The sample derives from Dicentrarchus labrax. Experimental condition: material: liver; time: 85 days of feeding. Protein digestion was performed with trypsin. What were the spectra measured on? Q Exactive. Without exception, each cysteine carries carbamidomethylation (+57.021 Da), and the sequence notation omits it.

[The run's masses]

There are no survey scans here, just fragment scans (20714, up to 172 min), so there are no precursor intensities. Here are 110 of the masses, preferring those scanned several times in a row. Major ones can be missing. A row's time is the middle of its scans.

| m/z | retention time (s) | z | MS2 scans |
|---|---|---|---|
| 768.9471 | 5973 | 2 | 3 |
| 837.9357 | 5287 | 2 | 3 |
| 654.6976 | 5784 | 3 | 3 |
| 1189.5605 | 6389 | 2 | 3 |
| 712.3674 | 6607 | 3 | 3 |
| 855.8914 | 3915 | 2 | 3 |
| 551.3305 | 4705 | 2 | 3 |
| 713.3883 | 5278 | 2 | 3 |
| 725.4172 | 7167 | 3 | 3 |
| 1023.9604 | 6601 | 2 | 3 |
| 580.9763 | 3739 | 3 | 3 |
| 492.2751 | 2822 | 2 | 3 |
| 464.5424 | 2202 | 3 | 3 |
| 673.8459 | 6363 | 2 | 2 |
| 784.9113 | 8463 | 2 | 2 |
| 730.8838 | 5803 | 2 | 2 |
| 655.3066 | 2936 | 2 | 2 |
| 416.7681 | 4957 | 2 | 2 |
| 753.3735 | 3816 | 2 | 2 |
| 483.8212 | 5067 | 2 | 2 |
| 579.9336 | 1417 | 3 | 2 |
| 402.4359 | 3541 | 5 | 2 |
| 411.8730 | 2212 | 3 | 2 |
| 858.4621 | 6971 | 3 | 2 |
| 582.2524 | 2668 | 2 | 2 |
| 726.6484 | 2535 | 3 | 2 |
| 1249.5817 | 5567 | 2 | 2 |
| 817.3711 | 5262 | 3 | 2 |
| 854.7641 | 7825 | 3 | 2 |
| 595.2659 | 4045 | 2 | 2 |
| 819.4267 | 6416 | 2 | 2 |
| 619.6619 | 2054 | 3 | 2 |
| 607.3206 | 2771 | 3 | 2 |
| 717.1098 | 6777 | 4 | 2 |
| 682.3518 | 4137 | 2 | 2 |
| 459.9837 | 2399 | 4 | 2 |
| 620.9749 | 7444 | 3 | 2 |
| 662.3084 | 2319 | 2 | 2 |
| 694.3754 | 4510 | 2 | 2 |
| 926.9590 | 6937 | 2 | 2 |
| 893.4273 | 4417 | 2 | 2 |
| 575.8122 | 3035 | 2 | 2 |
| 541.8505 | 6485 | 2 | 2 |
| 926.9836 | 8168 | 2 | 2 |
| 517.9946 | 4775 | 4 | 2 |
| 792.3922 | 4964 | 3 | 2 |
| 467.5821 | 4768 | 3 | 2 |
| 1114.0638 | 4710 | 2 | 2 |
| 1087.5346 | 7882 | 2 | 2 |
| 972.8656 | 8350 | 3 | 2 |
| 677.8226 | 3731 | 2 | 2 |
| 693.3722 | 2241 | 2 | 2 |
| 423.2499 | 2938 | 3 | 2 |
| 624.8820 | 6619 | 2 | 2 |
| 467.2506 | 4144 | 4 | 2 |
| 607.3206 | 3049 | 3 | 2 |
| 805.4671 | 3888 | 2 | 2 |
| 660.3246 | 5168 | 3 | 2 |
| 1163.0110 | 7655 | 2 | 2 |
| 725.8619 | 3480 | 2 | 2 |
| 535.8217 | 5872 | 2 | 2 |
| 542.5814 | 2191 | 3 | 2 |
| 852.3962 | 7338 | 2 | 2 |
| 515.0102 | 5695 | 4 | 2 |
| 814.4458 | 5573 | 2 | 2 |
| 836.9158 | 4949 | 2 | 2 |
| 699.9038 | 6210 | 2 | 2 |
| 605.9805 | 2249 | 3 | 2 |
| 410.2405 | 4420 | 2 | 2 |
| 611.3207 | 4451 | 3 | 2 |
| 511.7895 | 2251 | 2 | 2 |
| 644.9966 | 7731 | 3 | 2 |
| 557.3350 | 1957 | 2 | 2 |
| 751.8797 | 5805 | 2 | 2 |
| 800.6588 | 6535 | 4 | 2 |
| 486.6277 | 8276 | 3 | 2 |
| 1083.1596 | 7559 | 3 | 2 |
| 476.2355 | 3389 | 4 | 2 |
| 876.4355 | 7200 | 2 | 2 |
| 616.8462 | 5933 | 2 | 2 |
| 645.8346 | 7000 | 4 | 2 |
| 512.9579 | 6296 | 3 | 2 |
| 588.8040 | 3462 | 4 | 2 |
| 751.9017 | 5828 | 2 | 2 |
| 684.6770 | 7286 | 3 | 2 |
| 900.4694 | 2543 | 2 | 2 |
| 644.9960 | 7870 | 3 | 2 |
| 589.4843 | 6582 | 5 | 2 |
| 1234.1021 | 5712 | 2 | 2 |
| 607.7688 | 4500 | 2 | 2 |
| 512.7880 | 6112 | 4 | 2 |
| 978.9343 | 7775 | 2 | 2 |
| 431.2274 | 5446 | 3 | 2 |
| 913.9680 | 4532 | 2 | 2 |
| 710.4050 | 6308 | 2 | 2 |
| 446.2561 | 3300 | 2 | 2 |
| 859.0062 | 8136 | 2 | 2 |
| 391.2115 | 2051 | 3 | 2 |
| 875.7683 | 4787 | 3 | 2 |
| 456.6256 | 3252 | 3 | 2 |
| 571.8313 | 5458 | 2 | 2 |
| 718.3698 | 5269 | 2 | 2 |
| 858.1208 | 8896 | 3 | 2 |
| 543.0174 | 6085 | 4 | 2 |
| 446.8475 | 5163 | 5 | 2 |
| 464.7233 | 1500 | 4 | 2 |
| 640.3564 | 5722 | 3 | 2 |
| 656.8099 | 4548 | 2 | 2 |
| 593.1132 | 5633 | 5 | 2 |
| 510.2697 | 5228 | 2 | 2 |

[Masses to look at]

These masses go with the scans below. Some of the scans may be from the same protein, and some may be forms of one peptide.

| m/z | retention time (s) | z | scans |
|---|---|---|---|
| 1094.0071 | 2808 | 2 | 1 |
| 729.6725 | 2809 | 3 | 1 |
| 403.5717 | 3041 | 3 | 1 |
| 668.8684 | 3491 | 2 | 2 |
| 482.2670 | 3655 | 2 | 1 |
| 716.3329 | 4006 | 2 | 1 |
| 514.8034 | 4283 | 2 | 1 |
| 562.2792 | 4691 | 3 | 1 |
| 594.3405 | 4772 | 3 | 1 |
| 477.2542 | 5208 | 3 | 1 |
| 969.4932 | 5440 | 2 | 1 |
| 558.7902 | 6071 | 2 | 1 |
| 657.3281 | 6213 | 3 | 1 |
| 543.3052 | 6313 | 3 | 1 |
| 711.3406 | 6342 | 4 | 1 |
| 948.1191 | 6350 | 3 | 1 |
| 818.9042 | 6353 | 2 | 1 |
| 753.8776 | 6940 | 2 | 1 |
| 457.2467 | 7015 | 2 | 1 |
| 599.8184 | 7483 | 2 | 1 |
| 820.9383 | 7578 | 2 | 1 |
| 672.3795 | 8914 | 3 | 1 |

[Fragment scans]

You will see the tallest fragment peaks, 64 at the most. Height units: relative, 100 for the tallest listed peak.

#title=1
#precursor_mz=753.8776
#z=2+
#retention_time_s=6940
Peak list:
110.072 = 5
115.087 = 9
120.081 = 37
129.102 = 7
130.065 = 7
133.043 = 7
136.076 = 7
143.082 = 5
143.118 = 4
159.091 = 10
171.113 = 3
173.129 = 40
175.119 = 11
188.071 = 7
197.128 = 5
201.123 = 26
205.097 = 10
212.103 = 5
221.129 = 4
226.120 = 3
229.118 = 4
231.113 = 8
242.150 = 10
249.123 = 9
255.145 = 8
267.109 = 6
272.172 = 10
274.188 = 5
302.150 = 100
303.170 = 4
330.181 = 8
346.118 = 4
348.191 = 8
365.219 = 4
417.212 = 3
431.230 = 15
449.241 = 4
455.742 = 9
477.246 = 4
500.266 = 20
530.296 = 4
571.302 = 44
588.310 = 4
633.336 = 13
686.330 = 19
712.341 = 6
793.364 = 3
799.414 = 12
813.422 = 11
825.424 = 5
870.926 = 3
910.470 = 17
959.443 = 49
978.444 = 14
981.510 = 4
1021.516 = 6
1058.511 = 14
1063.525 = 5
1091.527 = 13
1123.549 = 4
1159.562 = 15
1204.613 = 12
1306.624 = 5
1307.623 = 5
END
Top hit: SIFTVCLDAPMPR
Reliability: very strong
Protein: Carnitine O-acetyltransferase (LOC127376244, A0A8C4P0T1)
Fragment annotation: 959.44: y8 | 571.30: y5 | 173.13: a2 | 120.08: Imm-F | 201.12: b2 | 500.27: y4 | 686.33: y6 | 1159.56: y10 | 431.23: b4-H2O | 1058.51: y9 | 799.41: y7 | 175.12: y1 | 272.17: y2 | 249.12: int(FT) | 330.18: b3-H2O | 348.19: b3 | 231.11: int(FT-H2O) | 255.15: y2-NH3 | 133.04: Imm-C(cam) | 1307.62: y11 isotope | 1306.62: y11 | 530.30: b5-H2O | 449.24: b4 | 221.13: int(FT-CO) | 229.12: int(LD)

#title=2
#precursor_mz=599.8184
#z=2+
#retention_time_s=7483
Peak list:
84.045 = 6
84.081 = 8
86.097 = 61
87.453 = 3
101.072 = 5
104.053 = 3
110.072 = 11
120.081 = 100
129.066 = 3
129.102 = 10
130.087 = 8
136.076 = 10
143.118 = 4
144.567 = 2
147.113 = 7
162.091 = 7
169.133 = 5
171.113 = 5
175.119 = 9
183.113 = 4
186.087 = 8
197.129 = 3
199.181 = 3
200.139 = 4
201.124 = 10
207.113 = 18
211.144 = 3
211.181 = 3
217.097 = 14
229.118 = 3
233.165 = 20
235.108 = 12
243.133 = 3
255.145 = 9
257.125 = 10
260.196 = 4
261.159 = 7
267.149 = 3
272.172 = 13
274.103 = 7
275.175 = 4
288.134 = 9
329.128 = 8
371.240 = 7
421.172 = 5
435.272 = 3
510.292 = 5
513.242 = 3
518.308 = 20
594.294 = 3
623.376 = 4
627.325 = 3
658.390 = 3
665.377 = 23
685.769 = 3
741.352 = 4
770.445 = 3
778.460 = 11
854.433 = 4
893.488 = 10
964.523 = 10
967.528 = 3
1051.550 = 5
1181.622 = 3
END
Top hit: FSADLFFVPR
Reliability: very strong
Protein: Protein archease (A0A8C4EC29)
Fragment annotation: 120.08: Imm-F | 86.10: Imm-L/I | 665.38: y5 | 233.17: int(LF-CO) | 518.31: y4 | 207.11: a2 | 217.10: b2-H2O | 272.17: y2 | 235.11: b2 | 778.46: y6 | 201.12: int(DL-CO) | 964.52: y8 | 893.49: y7 | 255.15: y2-NH3 | 288.13: b3-H2O | 175.12: y1 | 261.16: int(LF) | 371.24: y3 | 274.10: int(SAD) | 1051.55: y9 | 421.17: b4 | 169.13: int(VP-CO) | 197.13: int(VP) | 229.12: int(DL)

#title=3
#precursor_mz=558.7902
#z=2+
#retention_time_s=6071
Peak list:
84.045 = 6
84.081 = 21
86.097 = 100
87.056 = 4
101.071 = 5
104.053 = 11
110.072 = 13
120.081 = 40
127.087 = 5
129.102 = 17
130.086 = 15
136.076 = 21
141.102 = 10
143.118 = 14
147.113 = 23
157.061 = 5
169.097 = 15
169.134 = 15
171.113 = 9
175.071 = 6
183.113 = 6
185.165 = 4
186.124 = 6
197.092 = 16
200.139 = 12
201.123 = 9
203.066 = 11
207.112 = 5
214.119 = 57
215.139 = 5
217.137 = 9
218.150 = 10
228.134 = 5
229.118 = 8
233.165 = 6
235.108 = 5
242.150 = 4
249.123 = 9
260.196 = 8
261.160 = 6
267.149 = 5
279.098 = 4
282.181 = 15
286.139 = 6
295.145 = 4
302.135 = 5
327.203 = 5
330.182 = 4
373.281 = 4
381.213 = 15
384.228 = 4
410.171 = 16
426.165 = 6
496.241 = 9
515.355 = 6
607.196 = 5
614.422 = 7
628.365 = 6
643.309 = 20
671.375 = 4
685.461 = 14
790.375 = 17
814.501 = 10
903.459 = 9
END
Top hit: VNIFFDYAK
Reliability: very strong
Protein: V-type proton ATPase subunit H (atp6v1h, A0A8C4I1M3)
Fragment annotation: 86.10: Imm-L/I | 214.12: b2 | 120.08: Imm-F | 147.11: y1 | 136.08: Imm-Y | 84.08: Imm-K-NH3 | 643.31: y5 | 790.38: y6 | 129.10: y1-H2O | 197.09: b2-NH3 | 410.17: int(FFD) | 381.21: y3 | 130.09: y1-NH3 | 200.14: y2-H2O | 218.15: y2 | 201.12: y2-NH3 | 903.46: y7 | 496.24: y4 | 426.17: int(FDY) | 261.16: int(IF) | 186.12: a2 | 233.17: int(IF-CO) | 327.20: b3 | 228.13: int(NI) | 267.15: int(FF-CO) | 207.11: int(YA-CO) | 235.11: int(YA) | 87.06: Imm-N | 279.10: int(DY) | 295.15: int(FF)
Probable second peptide in the scan: SDVEAVAALLK, charge 2, m/z 558.32; its peaks: 203.07: b2 | 260.20: y2 | 302.14: b3 | 373.28: y3 | 515.36: y5 | 614.42: y6 | 685.46: y7 | 814.50: y8

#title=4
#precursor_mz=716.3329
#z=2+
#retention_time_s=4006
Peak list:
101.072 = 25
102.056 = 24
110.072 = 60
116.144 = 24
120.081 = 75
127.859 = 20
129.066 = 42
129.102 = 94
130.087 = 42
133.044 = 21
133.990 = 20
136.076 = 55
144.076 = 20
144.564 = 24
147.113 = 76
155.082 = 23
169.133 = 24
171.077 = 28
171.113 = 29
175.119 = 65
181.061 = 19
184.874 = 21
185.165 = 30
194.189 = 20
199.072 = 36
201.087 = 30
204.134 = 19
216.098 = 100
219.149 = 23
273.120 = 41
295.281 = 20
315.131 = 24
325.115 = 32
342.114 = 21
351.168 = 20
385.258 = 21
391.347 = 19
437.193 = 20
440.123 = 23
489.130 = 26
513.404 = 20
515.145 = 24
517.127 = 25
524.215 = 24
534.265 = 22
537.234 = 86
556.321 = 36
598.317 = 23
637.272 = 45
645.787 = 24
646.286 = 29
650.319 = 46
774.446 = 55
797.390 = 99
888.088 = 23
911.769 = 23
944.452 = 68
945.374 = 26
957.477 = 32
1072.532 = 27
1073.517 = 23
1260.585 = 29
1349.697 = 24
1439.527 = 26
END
Top hit: TNGSQFFICTEK
Reliability: very strong
Protein: Peptidyl-prolyl cis-trans isomerase (ppiaa, A0A8P4GLS2)
Fragment annotation: 216.10: b2 | 797.39: y6 | 129.10: y1-H2O | 537.23: y4 | 147.11: y1 | 120.08: Imm-F | 944.45: y7 | 650.32: y5 | 130.09: y1-NH3 | 273.12: b3 | 199.07: b2-NH3 | 101.07: Imm-Q | 102.06: Imm-E | 133.04: Imm-C(cam)

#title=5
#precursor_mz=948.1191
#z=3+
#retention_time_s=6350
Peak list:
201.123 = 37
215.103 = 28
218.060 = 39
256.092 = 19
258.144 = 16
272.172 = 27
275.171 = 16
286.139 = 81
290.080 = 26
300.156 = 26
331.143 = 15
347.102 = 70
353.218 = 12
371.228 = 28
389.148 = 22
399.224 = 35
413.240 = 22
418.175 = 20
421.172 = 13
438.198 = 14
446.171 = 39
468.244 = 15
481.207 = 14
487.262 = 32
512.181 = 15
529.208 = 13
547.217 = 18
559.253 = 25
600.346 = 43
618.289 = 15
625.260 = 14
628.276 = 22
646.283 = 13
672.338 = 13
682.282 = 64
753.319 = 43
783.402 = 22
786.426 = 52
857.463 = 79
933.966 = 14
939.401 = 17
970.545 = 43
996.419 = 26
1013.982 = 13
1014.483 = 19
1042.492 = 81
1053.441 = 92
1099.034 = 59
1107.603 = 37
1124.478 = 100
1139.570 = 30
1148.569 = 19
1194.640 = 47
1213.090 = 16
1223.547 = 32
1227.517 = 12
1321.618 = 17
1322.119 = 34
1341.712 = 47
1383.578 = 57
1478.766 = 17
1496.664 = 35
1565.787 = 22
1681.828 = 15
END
Top hit: SIGCEVIGCSVDSHFSHLAWINTPR
Reliability: very strong
Protein: Peroxiredoxin-1 (A0A8C4GTT2)
Fragment annotation: 1042.49: y18²⁺ | 857.46: y7 | 347.10: int(GCE) | 1099.03: y19²⁺ | 786.43: y6 | 1194.64: y10 | 1341.71: y11 | 600.35: y5 | 970.55: y8 | 218.06: int(GC) | 446.17: int(GCEV) | 1107.60: y9 | 201.12: b2 | 399.22: int(EVIG) | 1322.12: y23²⁺ isotope | 487.26: y4 | 1139.57: y20-H2O²⁺ | 215.10: int(VD) | 272.17: y2 | 290.08: int(CE) | 628.28: b6-H2O | 389.15: int(CEV) | 783.40: y13²⁺ | 1565.79: y13 | 418.18: b4 | 1148.57: y20²⁺ | 1014.48: y17²⁺ isotope | 547.22: b5 | 1321.62: y23²⁺ | 1478.77: y12 | 258.14: b3 | 1213.09: y21²⁺ | 618.29: a6 | 331.14: int(IGC) | 933.97: y16²⁺ | 529.21: b5-H2O | 1013.98: y17²⁺ | 646.28: b6

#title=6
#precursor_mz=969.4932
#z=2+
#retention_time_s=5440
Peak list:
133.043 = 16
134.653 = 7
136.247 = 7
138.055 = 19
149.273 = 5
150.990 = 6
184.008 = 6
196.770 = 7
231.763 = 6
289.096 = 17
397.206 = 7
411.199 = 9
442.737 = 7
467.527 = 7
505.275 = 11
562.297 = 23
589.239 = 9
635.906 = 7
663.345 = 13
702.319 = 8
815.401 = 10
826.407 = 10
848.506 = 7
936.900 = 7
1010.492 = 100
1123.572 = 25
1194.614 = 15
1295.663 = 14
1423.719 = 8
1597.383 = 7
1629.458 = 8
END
Top hit: LLCQQTALPSYTGPNFK
Reliability: very strong
Protein: Chromosome 1 open reading frame 50 (cunh1orf50, E6ZGA2)
Fragment annotation: 1010.49: y9 | 1123.57: y10 | 562.30: y5 | 289.10: int(CQ) | 133.04: Imm-C(cam) | 1194.61: y11 | 1295.66: y12 | 663.35: y6 | 505.28: y4 | 815.40: b7 | 826.41: y7 | 1423.72: y13

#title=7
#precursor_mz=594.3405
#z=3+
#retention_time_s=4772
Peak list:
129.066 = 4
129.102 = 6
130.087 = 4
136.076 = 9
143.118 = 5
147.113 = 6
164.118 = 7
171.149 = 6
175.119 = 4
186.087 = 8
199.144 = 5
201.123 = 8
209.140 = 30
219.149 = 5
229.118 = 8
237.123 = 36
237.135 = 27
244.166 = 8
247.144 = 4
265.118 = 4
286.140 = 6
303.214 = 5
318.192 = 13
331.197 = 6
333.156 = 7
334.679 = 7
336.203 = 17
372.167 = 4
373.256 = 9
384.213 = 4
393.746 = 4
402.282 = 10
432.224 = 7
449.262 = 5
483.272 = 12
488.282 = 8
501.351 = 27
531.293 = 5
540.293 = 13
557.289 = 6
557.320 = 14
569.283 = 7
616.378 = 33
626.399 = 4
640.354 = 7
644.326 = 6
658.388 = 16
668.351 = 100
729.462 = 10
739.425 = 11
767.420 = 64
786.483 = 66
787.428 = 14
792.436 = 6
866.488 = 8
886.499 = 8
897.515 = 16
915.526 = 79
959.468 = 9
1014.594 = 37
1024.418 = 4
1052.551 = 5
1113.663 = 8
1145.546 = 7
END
Top hit: HVVFGQVVEGLDVVRK
Reliability: very strong
Protein: Peptidyl-prolyl cis-trans isomerase (ppiaa, A0A8P4GLS2)
Fragment annotation: 668.35: b6 | 915.53: y8 | 786.48: y7 | 767.42: b7 | 1014.59: y9 | 616.38: y5 | 209.14: a2 | 237.14: b2 | 501.35: y4 | 336.20: b3 | 897.52: y8-H2O | 540.29: b5 | 318.19: b3-H2O | 483.27: b4 | 739.43: a7 | 729.46: y6 | 402.28: y3 | 229.12: int(VE) | 1113.66: y10 | 866.49: b8 | 201.12: int(VE-CO) | 186.09: int(GQ) | 432.22: int(VFGQ) | 334.68: b6²⁺ | 640.35: a6 | 333.16: int(FGQ) | 286.14: int(VEG) | 171.15: int(VV-CO) | 129.10: y1-H2O | 147.11: y1 | 199.14: int(VV) | 303.21: y2 | 449.26: y8-H2O²⁺ | 1052.55: b10 | 219.15: int(VF-CO) | 130.09: y1-NH3 | 384.21: b7²⁺ | 393.75: y7²⁺ | 247.14: int(VF)

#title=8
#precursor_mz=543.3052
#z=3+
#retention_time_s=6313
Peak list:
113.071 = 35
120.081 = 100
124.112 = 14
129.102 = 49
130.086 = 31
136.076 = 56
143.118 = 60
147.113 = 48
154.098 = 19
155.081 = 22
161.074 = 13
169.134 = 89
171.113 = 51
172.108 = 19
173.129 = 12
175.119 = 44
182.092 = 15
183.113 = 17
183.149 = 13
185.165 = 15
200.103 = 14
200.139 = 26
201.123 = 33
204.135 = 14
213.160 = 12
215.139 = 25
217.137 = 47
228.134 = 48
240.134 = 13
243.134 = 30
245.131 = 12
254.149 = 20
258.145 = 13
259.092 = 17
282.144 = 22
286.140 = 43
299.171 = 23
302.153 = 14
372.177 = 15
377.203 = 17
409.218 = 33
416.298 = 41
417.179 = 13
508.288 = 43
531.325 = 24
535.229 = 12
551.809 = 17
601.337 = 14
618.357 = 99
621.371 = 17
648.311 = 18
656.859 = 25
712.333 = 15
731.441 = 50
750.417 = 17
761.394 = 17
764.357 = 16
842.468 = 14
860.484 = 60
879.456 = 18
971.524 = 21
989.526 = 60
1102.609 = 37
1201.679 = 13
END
Top hit: QAVQVLEELSDKLR
Reliability: very strong
Protein: Endophilin-A2 (sh3gl1b, A0A8C4GNM9)
Fragment annotation: 618.36: y5 | 143.12: int(AV-CO) | 860.48: y7 | 989.53: y8 | 171.11: int(AV) | 731.44: y6 | 228.13: int(VQ) | 175.12: y1 | 508.29: b5-H2O | 416.30: y3 | 1102.61: y9 | 201.12: int(LS) | 409.22: b4-H2O | 243.13: int(LE) | 200.14: y3-NH3²⁺ | 215.14: int(LE-CO) | 656.86: y11-NH3²⁺ | 531.33: y4 | 299.17: b3 | 282.14: b3-NH3 | 971.52: y8-H2O | 172.11: a2 | 879.46: b8-H2O | 551.81: y9²⁺ | 183.11: int(LS-H2O) | 621.37: b6-H2O | 259.09: int(EE) | 185.17: int(VL-CO) | 372.18: int(LEE) | 182.09: b2-H2O | 601.34: y10²⁺ | 200.10: b2 | 842.47: y7-H2O | 1201.68: y10 | 173.13: int(LS-CO) | 213.16: int(VL)

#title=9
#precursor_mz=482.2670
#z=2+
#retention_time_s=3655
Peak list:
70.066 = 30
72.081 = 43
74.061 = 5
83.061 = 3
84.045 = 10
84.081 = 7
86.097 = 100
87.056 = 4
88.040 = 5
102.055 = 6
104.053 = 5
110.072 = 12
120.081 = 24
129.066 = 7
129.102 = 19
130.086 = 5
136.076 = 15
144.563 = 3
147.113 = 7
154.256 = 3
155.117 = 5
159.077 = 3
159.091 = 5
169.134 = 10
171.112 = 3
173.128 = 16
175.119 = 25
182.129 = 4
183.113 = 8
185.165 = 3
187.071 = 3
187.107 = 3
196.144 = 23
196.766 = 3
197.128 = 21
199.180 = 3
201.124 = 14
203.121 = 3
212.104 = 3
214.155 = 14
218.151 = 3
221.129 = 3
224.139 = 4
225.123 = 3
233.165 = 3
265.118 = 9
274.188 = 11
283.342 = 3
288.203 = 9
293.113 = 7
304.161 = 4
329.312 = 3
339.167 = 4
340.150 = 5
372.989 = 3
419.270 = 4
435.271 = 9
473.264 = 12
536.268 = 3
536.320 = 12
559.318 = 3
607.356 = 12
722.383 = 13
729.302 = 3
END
Top hit: QIDATFIR
Reliability: very strong
Protein: Protein phosphatase 1 regulatory subunit 7 (ppp1r7, A0A8C4EBE5)
Fragment annotation: 86.10: Imm-L/I | 175.12: y1 | 120.08: Imm-F | 214.16: a2 | 722.38: y6 | 607.36: y5 | 473.26: precursor-H2O²⁺ | 536.32: y4 | 84.05: Imm-Q-NH3 | 435.27: y3 | 288.20: y2 | 340.15: b3-NH3 | 74.06: Imm-T | 88.04: Imm-D | 339.17: b3-H2O | 224.14: b2-H2O | 225.12: b2-NH3

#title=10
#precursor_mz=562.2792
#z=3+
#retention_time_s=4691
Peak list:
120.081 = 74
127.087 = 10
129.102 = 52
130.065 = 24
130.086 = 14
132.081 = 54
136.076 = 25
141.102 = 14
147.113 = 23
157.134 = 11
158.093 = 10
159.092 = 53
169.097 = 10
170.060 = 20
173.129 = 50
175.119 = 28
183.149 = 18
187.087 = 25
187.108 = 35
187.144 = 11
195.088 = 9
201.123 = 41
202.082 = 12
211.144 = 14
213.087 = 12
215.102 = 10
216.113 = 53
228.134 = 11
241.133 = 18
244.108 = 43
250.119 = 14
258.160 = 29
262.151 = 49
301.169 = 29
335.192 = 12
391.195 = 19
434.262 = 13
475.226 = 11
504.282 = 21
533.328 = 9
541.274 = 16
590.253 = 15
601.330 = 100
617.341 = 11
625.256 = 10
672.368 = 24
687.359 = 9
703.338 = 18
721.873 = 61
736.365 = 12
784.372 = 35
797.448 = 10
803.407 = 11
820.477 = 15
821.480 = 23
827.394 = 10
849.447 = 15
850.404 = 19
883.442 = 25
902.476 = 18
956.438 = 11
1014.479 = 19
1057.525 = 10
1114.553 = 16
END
Top hit: WVLNAGGHFIDENGR
Reliability: strong
Protein: UDP-N-acetylhexosamine pyrophosphorylase (uap1, A0A8C4HBH5)
Fragment annotation: 120.08: Imm-F | 159.09: Imm-W | 258.16: a2 | 175.12: y1 | 850.40: y7 | 703.34: y6 | 590.25: y5 | 475.23: y4 | 158.09: y1-NH3

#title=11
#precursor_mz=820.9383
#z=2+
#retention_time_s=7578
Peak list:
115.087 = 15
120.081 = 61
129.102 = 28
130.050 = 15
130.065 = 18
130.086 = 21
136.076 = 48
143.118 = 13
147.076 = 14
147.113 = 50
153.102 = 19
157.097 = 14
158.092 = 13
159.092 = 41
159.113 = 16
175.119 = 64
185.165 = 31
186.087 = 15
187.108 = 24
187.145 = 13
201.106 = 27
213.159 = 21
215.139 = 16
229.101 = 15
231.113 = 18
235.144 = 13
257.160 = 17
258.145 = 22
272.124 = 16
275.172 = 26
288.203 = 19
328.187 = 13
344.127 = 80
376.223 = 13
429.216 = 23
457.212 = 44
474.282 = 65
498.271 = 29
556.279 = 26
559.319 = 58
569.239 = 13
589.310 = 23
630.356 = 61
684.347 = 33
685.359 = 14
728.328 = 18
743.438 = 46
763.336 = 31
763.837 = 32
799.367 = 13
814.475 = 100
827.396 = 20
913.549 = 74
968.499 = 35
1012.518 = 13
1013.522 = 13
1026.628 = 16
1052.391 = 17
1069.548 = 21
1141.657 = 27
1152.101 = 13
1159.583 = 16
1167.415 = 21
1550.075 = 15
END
Top hit: VGDPMDLVALAGQVQK
Reliability: very strong
Protein: Chromosome 1 open reading frame 50 (cunh1orf50, E6ZGA2)
Fragment annotation: 814.48: y8 | 344.13: int(DPM) | 913.55: y9 | 630.36: y6 | 559.32: y5 | 147.11: y1 | 743.44: y7 | 457.21: int(PMDL) | 129.10: a2 | 1141.66: y11 | 556.28: int(PMDLV) | 275.17: y2 | 258.15: y2-NH3 | 130.09: y1-NH3 | 827.40: b8 | 728.33: b7 | 257.16: y2-H2O | 272.12: b3 | 1026.63: y10 | 157.10: b2 | 328.19: int(DLV)

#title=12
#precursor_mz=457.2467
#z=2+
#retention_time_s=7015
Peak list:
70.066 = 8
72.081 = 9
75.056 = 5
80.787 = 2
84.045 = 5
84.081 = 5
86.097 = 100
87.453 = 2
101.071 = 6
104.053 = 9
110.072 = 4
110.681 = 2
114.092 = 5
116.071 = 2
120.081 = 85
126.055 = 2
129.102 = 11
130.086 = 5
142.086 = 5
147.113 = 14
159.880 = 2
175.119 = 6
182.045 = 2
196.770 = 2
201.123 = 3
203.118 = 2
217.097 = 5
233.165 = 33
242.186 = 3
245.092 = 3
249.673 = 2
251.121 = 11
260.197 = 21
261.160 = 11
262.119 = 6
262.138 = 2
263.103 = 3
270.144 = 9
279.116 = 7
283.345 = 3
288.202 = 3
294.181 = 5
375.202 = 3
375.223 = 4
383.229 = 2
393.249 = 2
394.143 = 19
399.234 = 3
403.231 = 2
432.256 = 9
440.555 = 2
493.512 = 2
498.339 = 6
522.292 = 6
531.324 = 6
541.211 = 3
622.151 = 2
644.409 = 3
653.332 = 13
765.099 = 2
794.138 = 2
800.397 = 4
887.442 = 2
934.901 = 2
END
Top hit: IFSPHANK
Reliability: very weak
Other possibilities: LDRPGNNK (very weak)
More than one peptide fits the precursor and some of the fragments.
Protein: Protein PTHB1 (nt5c3a, A0A8C4F9A7), if the peptide is right
Fragment annotation, taking the likeliest candidate: 86.10: Imm-L/I | 120.08: Imm-F | 233.17: a2 | 147.11: y1 | 653.33: b6 | 261.16: b2 | 129.10: y1-H2O | 70.07: Imm-P | 84.08: Imm-K-NH3 | 130.09: y1-NH3 | 800.40: y7 | 110.07: Imm-H

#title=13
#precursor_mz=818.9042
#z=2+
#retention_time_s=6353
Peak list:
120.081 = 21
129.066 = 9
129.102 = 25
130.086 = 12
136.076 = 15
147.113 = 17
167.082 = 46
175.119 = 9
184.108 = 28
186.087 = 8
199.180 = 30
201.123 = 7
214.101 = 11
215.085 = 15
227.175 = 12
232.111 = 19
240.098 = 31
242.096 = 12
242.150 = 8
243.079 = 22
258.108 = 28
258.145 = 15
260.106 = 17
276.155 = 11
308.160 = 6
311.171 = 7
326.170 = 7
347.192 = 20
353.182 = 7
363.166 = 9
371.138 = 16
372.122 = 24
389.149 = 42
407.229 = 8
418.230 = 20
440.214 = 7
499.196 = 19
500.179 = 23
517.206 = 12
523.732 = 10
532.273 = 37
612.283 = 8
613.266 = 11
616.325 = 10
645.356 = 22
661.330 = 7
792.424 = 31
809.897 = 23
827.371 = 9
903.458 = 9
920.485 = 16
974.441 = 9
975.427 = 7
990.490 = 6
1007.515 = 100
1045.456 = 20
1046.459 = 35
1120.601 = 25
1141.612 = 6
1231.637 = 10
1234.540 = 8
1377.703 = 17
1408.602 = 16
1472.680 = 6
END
Top hit: QMEQISQFLNAAEK
Reliability: very strong
Protein: Transgelin (tagln, A0A8P4GMC9)
Fragment annotation: 1007.52: y9 | 389.15: b3 | 532.27: y5 | 792.42: y7 | 240.10: int(EQ-H2O) | 258.11: int(EQ) | 129.10: y1-H2O | 1120.60: y10 | 372.12: b3-NH3 | 500.18: b4-NH3 | 809.90: precursor-H2O²⁺ | 243.08: b2-NH3 | 645.36: y6 | 120.08: Imm-F | 418.23: y4 | 347.19: y3 | 232.11: a2 | 499.20: b4-H2O | 147.11: y1 | 260.11: b2 | 1377.70: y12 | 371.14: b3-H2O | 920.49: y8 | 258.15: y2-H2O | 517.21: b4 | 242.10: b2-H2O | 130.09: y1-NH3 | 276.16: y2 | 613.27: b5-NH3 | 1231.64: y11-NH3 | 616.33: y11-NH3²⁺ | 363.17: int(SQF) | 974.44: b8-H2O | 903.46: y8-NH3 | 827.37: b7-H2O | 612.28: b5-H2O | 186.09: int(NA) | 242.15: int(QI) | 201.12: int(IS) | 975.43: b8-NH3 | 990.49: y9-NH3 | 1472.68: b13-H2O

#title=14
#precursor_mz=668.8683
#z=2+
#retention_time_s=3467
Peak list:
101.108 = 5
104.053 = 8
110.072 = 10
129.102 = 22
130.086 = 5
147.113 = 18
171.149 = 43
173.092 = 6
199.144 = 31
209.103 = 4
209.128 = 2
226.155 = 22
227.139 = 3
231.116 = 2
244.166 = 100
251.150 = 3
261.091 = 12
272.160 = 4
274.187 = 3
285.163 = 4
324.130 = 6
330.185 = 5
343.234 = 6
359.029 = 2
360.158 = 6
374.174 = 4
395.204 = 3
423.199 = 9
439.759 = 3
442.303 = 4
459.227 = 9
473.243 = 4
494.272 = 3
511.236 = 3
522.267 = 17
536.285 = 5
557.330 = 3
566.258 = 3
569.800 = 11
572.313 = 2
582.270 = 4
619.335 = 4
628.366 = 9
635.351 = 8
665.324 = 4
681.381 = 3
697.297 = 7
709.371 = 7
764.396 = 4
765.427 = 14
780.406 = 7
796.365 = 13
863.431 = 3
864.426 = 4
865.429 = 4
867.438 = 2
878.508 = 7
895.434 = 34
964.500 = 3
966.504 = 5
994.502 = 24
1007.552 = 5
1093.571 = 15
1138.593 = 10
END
Top hit: VVMELHADVVPK
Reliability: very strong
Protein: Peptidyl-prolyl cis-trans isomerase (ppiaa, A0A8P4GLS2)
Fragment annotation: 244.17: y2 | 171.15: a2 | 895.43: b8 | 199.14: b2 | 994.50: b9 | 129.10: y1-H2O | 226.16: y2-H2O | 147.11: y1 | 1093.57: b10 | 765.43: y7 | 261.09: int(ME) | 569.80: y10²⁺ | 110.07: Imm-H | 1138.59: y10 | 459.23: b4 | 628.37: y6 | 423.20: int(HADV) | 104.05: Imm-M | 878.51: y8 | 709.37: b6 | 780.41: b7 | 360.16: int(VME) | 324.13: int(HAD) | 343.23: y3 | 1007.55: y9 | 330.19: b3 | 130.09: y1-NH3 | 966.50: a9 | 101.11: Imm-K | 374.17: int(MEL) | 442.30: y4 | 473.24: int(VMEL) | 619.34: y11²⁺ | 209.10: int(HA) | 439.76: y8²⁺ | 511.24: int(MELH) | 557.33: y5 | 227.14: y2-NH3 | 251.15: int(LH) | 572.31: b5 | 231.12: int(VM) | 867.44: a8

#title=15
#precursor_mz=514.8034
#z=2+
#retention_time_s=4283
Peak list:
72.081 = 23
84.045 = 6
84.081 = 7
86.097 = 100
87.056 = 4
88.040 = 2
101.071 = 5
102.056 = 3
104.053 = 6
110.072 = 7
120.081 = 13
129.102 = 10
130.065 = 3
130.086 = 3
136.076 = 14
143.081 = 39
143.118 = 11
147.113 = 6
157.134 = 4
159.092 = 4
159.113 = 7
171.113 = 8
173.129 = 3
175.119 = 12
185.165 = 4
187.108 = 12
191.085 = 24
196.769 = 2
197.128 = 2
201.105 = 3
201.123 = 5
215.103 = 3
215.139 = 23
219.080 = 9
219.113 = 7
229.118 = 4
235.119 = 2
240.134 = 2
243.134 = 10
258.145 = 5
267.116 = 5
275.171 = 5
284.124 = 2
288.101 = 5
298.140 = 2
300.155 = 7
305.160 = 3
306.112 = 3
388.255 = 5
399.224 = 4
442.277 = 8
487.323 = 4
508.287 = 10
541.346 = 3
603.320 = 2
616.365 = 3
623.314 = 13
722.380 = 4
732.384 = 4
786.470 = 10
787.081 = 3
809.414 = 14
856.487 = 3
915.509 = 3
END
Top hit: IEGLEVLQK
Reliability: very strong
Protein: Protein phosphatase 1 regulatory subunit 7 (ppp1r7, A0A8C4EBE5)
Fragment annotation: 86.10: Imm-L/I | 215.14: a2 | 72.08: Imm-V | 786.47: y7 | 243.13: b2 | 129.10: y1-H2O | 84.08: Imm-K-NH3 | 300.16: b3 | 84.05: Imm-E-H2O | 147.11: y1 | 388.26: y3 | 275.17: y2 | 258.15: y2-NH3 | 101.07: Imm-Q | 399.22: int(GLEV) | 487.32: y4 | 102.06: Imm-E | 616.37: y5 | 130.09: y1-NH3 | 915.51: y8

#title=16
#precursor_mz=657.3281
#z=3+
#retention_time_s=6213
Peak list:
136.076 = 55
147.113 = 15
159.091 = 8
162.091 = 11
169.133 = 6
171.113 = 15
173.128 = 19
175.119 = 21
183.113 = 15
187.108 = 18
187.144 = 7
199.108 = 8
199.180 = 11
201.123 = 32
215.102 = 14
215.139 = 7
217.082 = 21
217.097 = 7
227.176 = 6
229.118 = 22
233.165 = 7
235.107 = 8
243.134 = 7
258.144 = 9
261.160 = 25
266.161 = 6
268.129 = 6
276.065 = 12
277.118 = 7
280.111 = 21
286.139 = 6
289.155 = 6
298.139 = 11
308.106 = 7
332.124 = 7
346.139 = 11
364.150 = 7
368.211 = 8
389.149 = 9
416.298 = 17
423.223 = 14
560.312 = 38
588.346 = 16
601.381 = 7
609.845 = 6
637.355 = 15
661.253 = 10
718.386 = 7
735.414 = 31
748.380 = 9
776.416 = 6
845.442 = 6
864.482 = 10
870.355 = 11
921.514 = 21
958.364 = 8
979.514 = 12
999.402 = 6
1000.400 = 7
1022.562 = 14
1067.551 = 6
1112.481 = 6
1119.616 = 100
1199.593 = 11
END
Top hit: IDCFSEVPTSVFGDKLR
Reliability: very strong
Protein: Nucleolar protein 56 (nop56, A0A8C4IQB0)
Fragment annotation: 1119.62: y10 | 560.31: y10²⁺ | 201.12: a2 | 735.41: y6 | 229.12: b2 | 921.51: y8 | 175.12: y1 | 416.30: y3 | 588.35: y5 | 1022.56: y9 | 346.14: int(FSE-H2O) | 389.15: b3 | 368.21: y6²⁺ | 364.15: int(FSE) | 718.39: y6-NH3 | 268.13: int(PTS-H2O) | 286.14: int(PTS) | 609.85: y11²⁺
Probable second peptide in the scan: LGYDNITIFEK, charge 2, m/z 656.84; its peaks: 147.11: y1 | 171.11: b2 | 423.22: y3 | 637.36: y5 | 864.48: y7 | 979.51: y8 | 1199.59: y10

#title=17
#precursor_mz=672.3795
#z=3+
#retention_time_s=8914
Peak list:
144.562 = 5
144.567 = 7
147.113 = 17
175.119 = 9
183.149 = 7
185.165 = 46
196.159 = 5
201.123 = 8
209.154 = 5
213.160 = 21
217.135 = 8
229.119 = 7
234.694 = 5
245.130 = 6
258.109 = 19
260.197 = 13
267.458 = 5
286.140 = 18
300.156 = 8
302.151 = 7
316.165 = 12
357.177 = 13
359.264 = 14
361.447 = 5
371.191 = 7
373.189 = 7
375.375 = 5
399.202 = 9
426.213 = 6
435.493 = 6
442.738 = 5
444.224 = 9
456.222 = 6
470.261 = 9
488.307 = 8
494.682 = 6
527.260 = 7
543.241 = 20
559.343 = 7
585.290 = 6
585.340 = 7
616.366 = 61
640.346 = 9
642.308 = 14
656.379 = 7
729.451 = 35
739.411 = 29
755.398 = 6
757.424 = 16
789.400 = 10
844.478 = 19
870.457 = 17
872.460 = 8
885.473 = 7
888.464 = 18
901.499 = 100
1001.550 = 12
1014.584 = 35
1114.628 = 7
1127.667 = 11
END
Top hit: VLAGPFATMILGDLGAEVIK
Reliability: very strong
Protein: Succinyl-CoA:glutarate-CoA transferase (A0A8P4KE30)
Fragment annotation: 901.50: y9 | 616.37: y6 | 185.17: a2 | 1014.58: y10 | 729.45: y7 | 739.41: b8-H2O | 213.16: b2 | 844.48: y8 | 258.11: int(GAE) | 888.46: b9 | 286.14: int(LGD) | 870.46: b9-H2O | 147.11: y1 | 757.42: b8 | 359.26: y3 | 357.18: int(DLGA) | 260.20: y2 | 1001.55: b10 | 316.17: int(PFA) | 1127.67: y11 | 217.14: int(PF-CO) | 201.12: int(DL-CO) | 300.16: int(AEV) | 488.31: y4 | 371.19: int(LGAE) | 1114.63: b11 | 302.15: int(GPF) | 656.38: b7 | 559.34: y5 | 373.19: int(AGPF) | 585.34: b6 | 229.12: int(DL) | 245.13: int(PF) | 442.74: y9-NH3²⁺

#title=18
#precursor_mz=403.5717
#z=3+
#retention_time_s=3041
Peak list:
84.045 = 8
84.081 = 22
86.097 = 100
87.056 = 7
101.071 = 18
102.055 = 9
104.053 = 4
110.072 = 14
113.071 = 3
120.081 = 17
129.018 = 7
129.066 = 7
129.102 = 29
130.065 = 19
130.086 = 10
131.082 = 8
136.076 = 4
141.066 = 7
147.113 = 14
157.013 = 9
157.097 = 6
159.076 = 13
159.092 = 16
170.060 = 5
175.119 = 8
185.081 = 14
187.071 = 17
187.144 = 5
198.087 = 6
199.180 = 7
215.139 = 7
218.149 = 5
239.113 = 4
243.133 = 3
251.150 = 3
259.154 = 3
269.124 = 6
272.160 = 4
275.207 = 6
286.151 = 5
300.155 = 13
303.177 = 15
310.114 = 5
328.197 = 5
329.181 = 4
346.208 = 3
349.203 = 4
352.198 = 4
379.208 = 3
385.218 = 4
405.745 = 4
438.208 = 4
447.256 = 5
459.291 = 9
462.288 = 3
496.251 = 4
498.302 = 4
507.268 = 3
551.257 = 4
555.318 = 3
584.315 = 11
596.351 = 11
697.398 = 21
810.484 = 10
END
Top hit: VGELLTHLQAK
Reliability: very strong
Protein: Caspase recruitment domain family, member 19 (A0A8C4GU32)
Fragment annotation: 86.10: Imm-L/I | 129.10: a2 | 84.08: Imm-K-NH3 | 697.40: y6 | 101.07: Imm-Q | 187.07: int(GE) | 147.11: y1 | 110.07: Imm-H | 159.08: int(GE-CO) | 300.16: int(GEL) | 596.35: y5 | 130.09: y1-NH3 | 810.48: y7 | 459.29: y4 | 102.06: Imm-E | 84.05: Imm-E-H2O | 215.14: int(LT) | 157.10: b2 | 328.20: y3-H2O | 187.14: int(LT-CO) | 218.15: y2 | 352.20: int(LTH) | 349.20: y6²⁺ | 239.11: int(TH) | 405.75: y7²⁺ | 329.18: y3-NH3 | 251.15: int(HL) | 243.13: int(EL) | 555.32: y10²⁺ | 346.21: y3 | 379.21: int(HLQ) | 462.29: y8²⁺

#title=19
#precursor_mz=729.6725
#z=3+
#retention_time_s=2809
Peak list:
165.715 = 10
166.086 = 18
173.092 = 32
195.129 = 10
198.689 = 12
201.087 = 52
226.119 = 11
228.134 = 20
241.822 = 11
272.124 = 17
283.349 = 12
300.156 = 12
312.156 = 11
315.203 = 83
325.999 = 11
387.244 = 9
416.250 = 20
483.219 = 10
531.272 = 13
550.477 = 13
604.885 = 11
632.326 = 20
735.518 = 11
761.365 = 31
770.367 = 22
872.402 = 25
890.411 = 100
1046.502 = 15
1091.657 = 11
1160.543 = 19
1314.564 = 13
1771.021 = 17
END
Top hit: AEVQAEAAAADNGVEETDTPAK
Reliability: very strong
Protein: Nucleolar protein 56 (nop56, A0A8C4IQB0)
Fragment annotation: 890.41: y8 | 315.20: y3 | 201.09: b2 | 173.09: a2 | 761.37: y7 | 872.40: y8-H2O | 770.37: b8 | 228.13: int(VQ) | 416.25: y4 | 632.33: y6 | 1160.54: y11 | 272.12: int(AEA) | 1046.50: y10 | 531.27: y5 | 300.16: b3

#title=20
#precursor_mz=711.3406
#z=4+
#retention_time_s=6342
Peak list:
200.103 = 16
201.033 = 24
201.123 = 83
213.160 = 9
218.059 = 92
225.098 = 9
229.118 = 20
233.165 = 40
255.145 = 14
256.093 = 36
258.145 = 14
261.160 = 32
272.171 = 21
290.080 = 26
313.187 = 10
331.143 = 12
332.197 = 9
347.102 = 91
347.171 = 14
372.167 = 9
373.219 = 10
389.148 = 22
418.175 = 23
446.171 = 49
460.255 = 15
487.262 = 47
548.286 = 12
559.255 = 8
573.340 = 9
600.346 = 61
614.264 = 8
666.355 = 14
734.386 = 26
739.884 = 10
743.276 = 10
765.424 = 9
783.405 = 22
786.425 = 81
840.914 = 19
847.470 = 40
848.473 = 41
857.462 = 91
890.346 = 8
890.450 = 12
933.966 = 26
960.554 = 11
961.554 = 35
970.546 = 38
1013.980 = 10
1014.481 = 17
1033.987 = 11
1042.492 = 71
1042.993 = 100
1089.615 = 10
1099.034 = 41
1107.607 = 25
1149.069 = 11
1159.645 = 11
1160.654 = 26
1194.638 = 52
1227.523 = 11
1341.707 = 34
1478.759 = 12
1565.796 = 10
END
Same neutral mass as scan 5, in a different charge state and at about the same time. Shared peaks include that scan's y11, y12, y13, y13²⁺, y16²⁺, y17²⁺, y18²⁺ and y19²⁺.
Top hit: SIGCEVIGCSVDSHFSHLAWINTPR
Reliability: very strong
Protein: Peroxiredoxin-1 (A0A8C4GTT2)
Fragment annotation: 1042.99: y18²⁺ isotope | 218.06: int(GC) | 857.46: y7 | 347.10: int(GCE) | 201.12: b2 | 786.43: y6 | 1042.49: y18²⁺ | 600.35: y5 | 1194.64: y10 | 446.17: int(GCEV) | 487.26: y4 | 1099.03: y19²⁺ | 970.55: y8 | 1341.71: y11 | 290.08: int(CE) | 933.97: y16²⁺ | 1107.61: y9 | 418.18: b4 | 389.15: int(CEV) | 783.41: y13²⁺ | 272.17: y2 | 229.12: int(EV) | 840.91: y14²⁺ | 1014.48: y17²⁺ isotope | 258.15: b3 | 255.15: y2-NH3 | 890.45: y15²⁺ | 331.14: int(IGC) | 1478.76: y12 | 1033.99: y18-NH3²⁺ | 739.88: y12²⁺ | 1565.80: y13 | 1013.98: y17²⁺ | 373.22: y3 | 225.10: int(SH) | 213.16: int(VI) | 372.17: int(SHF)
Probable second peptide in the scan: IFAQIISVCVAAK, charge 2, m/z 710.40; its peaks: 261.16: b2 | 332.20: b3 | 460.26: b4 | 548.29: y5 | 573.34: b5 | 734.39: y7 | 847.47: y8 | 960.55: y9 | 1159.65: y11

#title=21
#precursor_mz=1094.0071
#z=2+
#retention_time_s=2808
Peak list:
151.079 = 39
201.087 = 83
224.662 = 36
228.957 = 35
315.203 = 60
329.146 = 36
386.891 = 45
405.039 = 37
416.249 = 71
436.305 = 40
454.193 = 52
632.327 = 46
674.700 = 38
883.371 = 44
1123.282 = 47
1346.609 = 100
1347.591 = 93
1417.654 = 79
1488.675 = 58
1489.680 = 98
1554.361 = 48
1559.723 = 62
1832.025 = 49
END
Same neutral mass as scan 19, at another charge and at about the same time. The peaks in common include scan 19's b2, y3, y4 and y6.
Top hit: AEVQAEAAAADNGVEETDTPAK
Reliability: strong
Protein: Nucleolar protein 56 (nop56, A0A8C4IQB0)
Fragment annotation: 1346.61: y13 | 1489.68: y15 isotope | 201.09: b2 | 1417.65: y14 | 416.25: y4 | 1559.72: y16 | 315.20: y3 | 1488.68: y15 | 632.33: y6 | 329.15: int(QAE)

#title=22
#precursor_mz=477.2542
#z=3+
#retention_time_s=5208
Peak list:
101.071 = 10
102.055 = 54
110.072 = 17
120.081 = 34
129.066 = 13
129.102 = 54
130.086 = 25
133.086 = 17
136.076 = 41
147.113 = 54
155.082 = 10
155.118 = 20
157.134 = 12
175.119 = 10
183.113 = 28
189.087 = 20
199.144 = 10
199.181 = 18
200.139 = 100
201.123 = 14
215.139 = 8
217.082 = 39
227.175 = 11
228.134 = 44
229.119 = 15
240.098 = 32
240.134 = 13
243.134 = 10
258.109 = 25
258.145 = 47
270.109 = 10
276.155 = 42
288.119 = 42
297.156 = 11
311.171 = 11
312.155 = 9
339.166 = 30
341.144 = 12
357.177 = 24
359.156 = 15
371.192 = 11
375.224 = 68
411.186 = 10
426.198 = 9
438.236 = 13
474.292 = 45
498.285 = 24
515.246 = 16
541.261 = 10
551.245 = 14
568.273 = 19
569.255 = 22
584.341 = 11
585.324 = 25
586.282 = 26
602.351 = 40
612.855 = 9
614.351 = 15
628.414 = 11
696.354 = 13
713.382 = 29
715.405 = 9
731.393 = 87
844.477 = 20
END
Top hit: NLSEAAIEQVVEK
Reliability: very strong
Protein: Sulfotransferase (sult3st1, A0A8C4E6I1)
Fragment annotation: 200.14: a2 | 731.39: y6 | 375.22: y3 | 102.06: Imm-E | 147.11: y1 | 129.10: y1-H2O | 258.15: y2-H2O | 474.29: y4 | 228.13: b2 | 276.16: y2 | 288.12: int(SEA) | 602.35: y5 | 217.08: int(SE) | 240.10: int(EQ-H2O) | 339.17: int(EQV-H2O) | 713.38: y6-H2O | 183.11: int(LS-H2O) | 586.28: b6 | 585.32: y5-NH3 | 258.11: int(EQ) | 130.09: y1-NH3 | 357.18: int(EQV) | 569.26: b6-NH3 | 189.09: int(SE-CO) | 844.48: y7 | 568.27: b6-H2O | 515.25: b5 | 229.12: int(VE) | 359.16: int(SEAA) | 201.12: int(LS) | 584.34: y5-H2O | 371.19: int(IEQ) | 297.16: b3-H2O | 270.11: int(SEA-H2O) | 101.07: Imm-Q | 199.14: int(VV) | 243.13: int(IE) | 426.20: b4-H2O | 215.14: int(IE-CO)

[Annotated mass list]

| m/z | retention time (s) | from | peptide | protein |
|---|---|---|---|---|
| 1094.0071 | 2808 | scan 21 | AEVQAEAAAADNGVEETDTPAK | nop56 |
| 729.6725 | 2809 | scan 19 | AEVQAEAAAADNGVEETDTPAK | nop56 |
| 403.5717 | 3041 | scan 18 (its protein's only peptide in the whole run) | VGELLTHLQAK | Caspase recruitment domain family, member 19 (A0A8C4GU32) (rests on one peptide) |
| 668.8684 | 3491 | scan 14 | VVMELHADVVPK | ppiaa |
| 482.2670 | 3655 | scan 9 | QIDATFIR | ppp1r7 |
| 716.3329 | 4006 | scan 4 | TNGSQFFICTEK | ppiaa |
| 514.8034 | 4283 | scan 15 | IEGLEVLQK | ppp1r7 |
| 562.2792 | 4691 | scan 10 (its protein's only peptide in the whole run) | WVLNAGGHFIDENGR | uap1 (rests on one peptide) |
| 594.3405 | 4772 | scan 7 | HVVFGQVVEGLDVVRK | ppiaa |
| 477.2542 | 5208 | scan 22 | NLSEAAIEQVVEK | sult3st1 |
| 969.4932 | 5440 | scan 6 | LLCQQTALPSYTGPNFK | cunh1orf50 |
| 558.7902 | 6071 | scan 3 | VNIFFDYAK | atp6v1h |
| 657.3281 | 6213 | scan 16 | IDCFSEVPTSVFGDKLR | nop56 |
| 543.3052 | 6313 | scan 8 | QAVQVLEELSDKLR | sh3gl1b |
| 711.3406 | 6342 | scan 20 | SIGCEVIGCSVDSHFSHLAWINTPR | Peroxiredoxin-1 (A0A8C4GTT2) |
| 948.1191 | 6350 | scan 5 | SIGCEVIGCSVDSHFSHLAWINTPR | Peroxiredoxin-1 (A0A8C4GTT2) |
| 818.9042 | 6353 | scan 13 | QMEQISQFLNAAEK | tagln |
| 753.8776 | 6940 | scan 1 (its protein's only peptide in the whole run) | SIFTVCLDAPMPR | Carnitine O-acetyltransferase (A0A8C4P0T1) (rests on one peptide) |
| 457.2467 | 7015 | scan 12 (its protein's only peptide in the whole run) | IFSPHANK (only a guess) | nt5c3a, if the peptide is right (rests on one peptide) |
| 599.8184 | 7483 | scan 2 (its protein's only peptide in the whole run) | FSADLFFVPR | Protein archease (A0A8C4EC29) (rests on one peptide) |
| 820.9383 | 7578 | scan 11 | VGDPMDLVALAGQVQK | cunh1orf50 |
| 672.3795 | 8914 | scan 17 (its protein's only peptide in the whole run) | VLAGPFATMILGDLGAEVIK | Succinyl-CoA:glutarate-CoA transferase (A0A8P4KE30) (rests on one peptide) |

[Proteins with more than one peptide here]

- Scans 4, 7 and 14: 3 peptides of Peptidyl-prolyl cis-trans isomerase (ppiaa, A0A8P4GLS2). These scans cover residues 20-31, 107-118 and 126-141 of its 165 residues.
- Scans 6 and 11: 2 peptides of Chromosome 1 open reading frame 50 (cunh1orf50, E6ZGA2). These scans cover residues 40-55 and 169-185 of its 189 residues.
- Scans 9 and 15: 2 peptides of Protein phosphatase 1 regulatory subunit 7 (ppp1r7, A0A8C4EBE5). These scans cover residues 76-84 and 337-344 of its 345 residues.
- Scans 16, 19 and 21: 2 peptides of Nucleolar protein 56 (nop56, A0A8C4IQB0). These scans cover residues 383-399 and 518-539 of its 576 residues.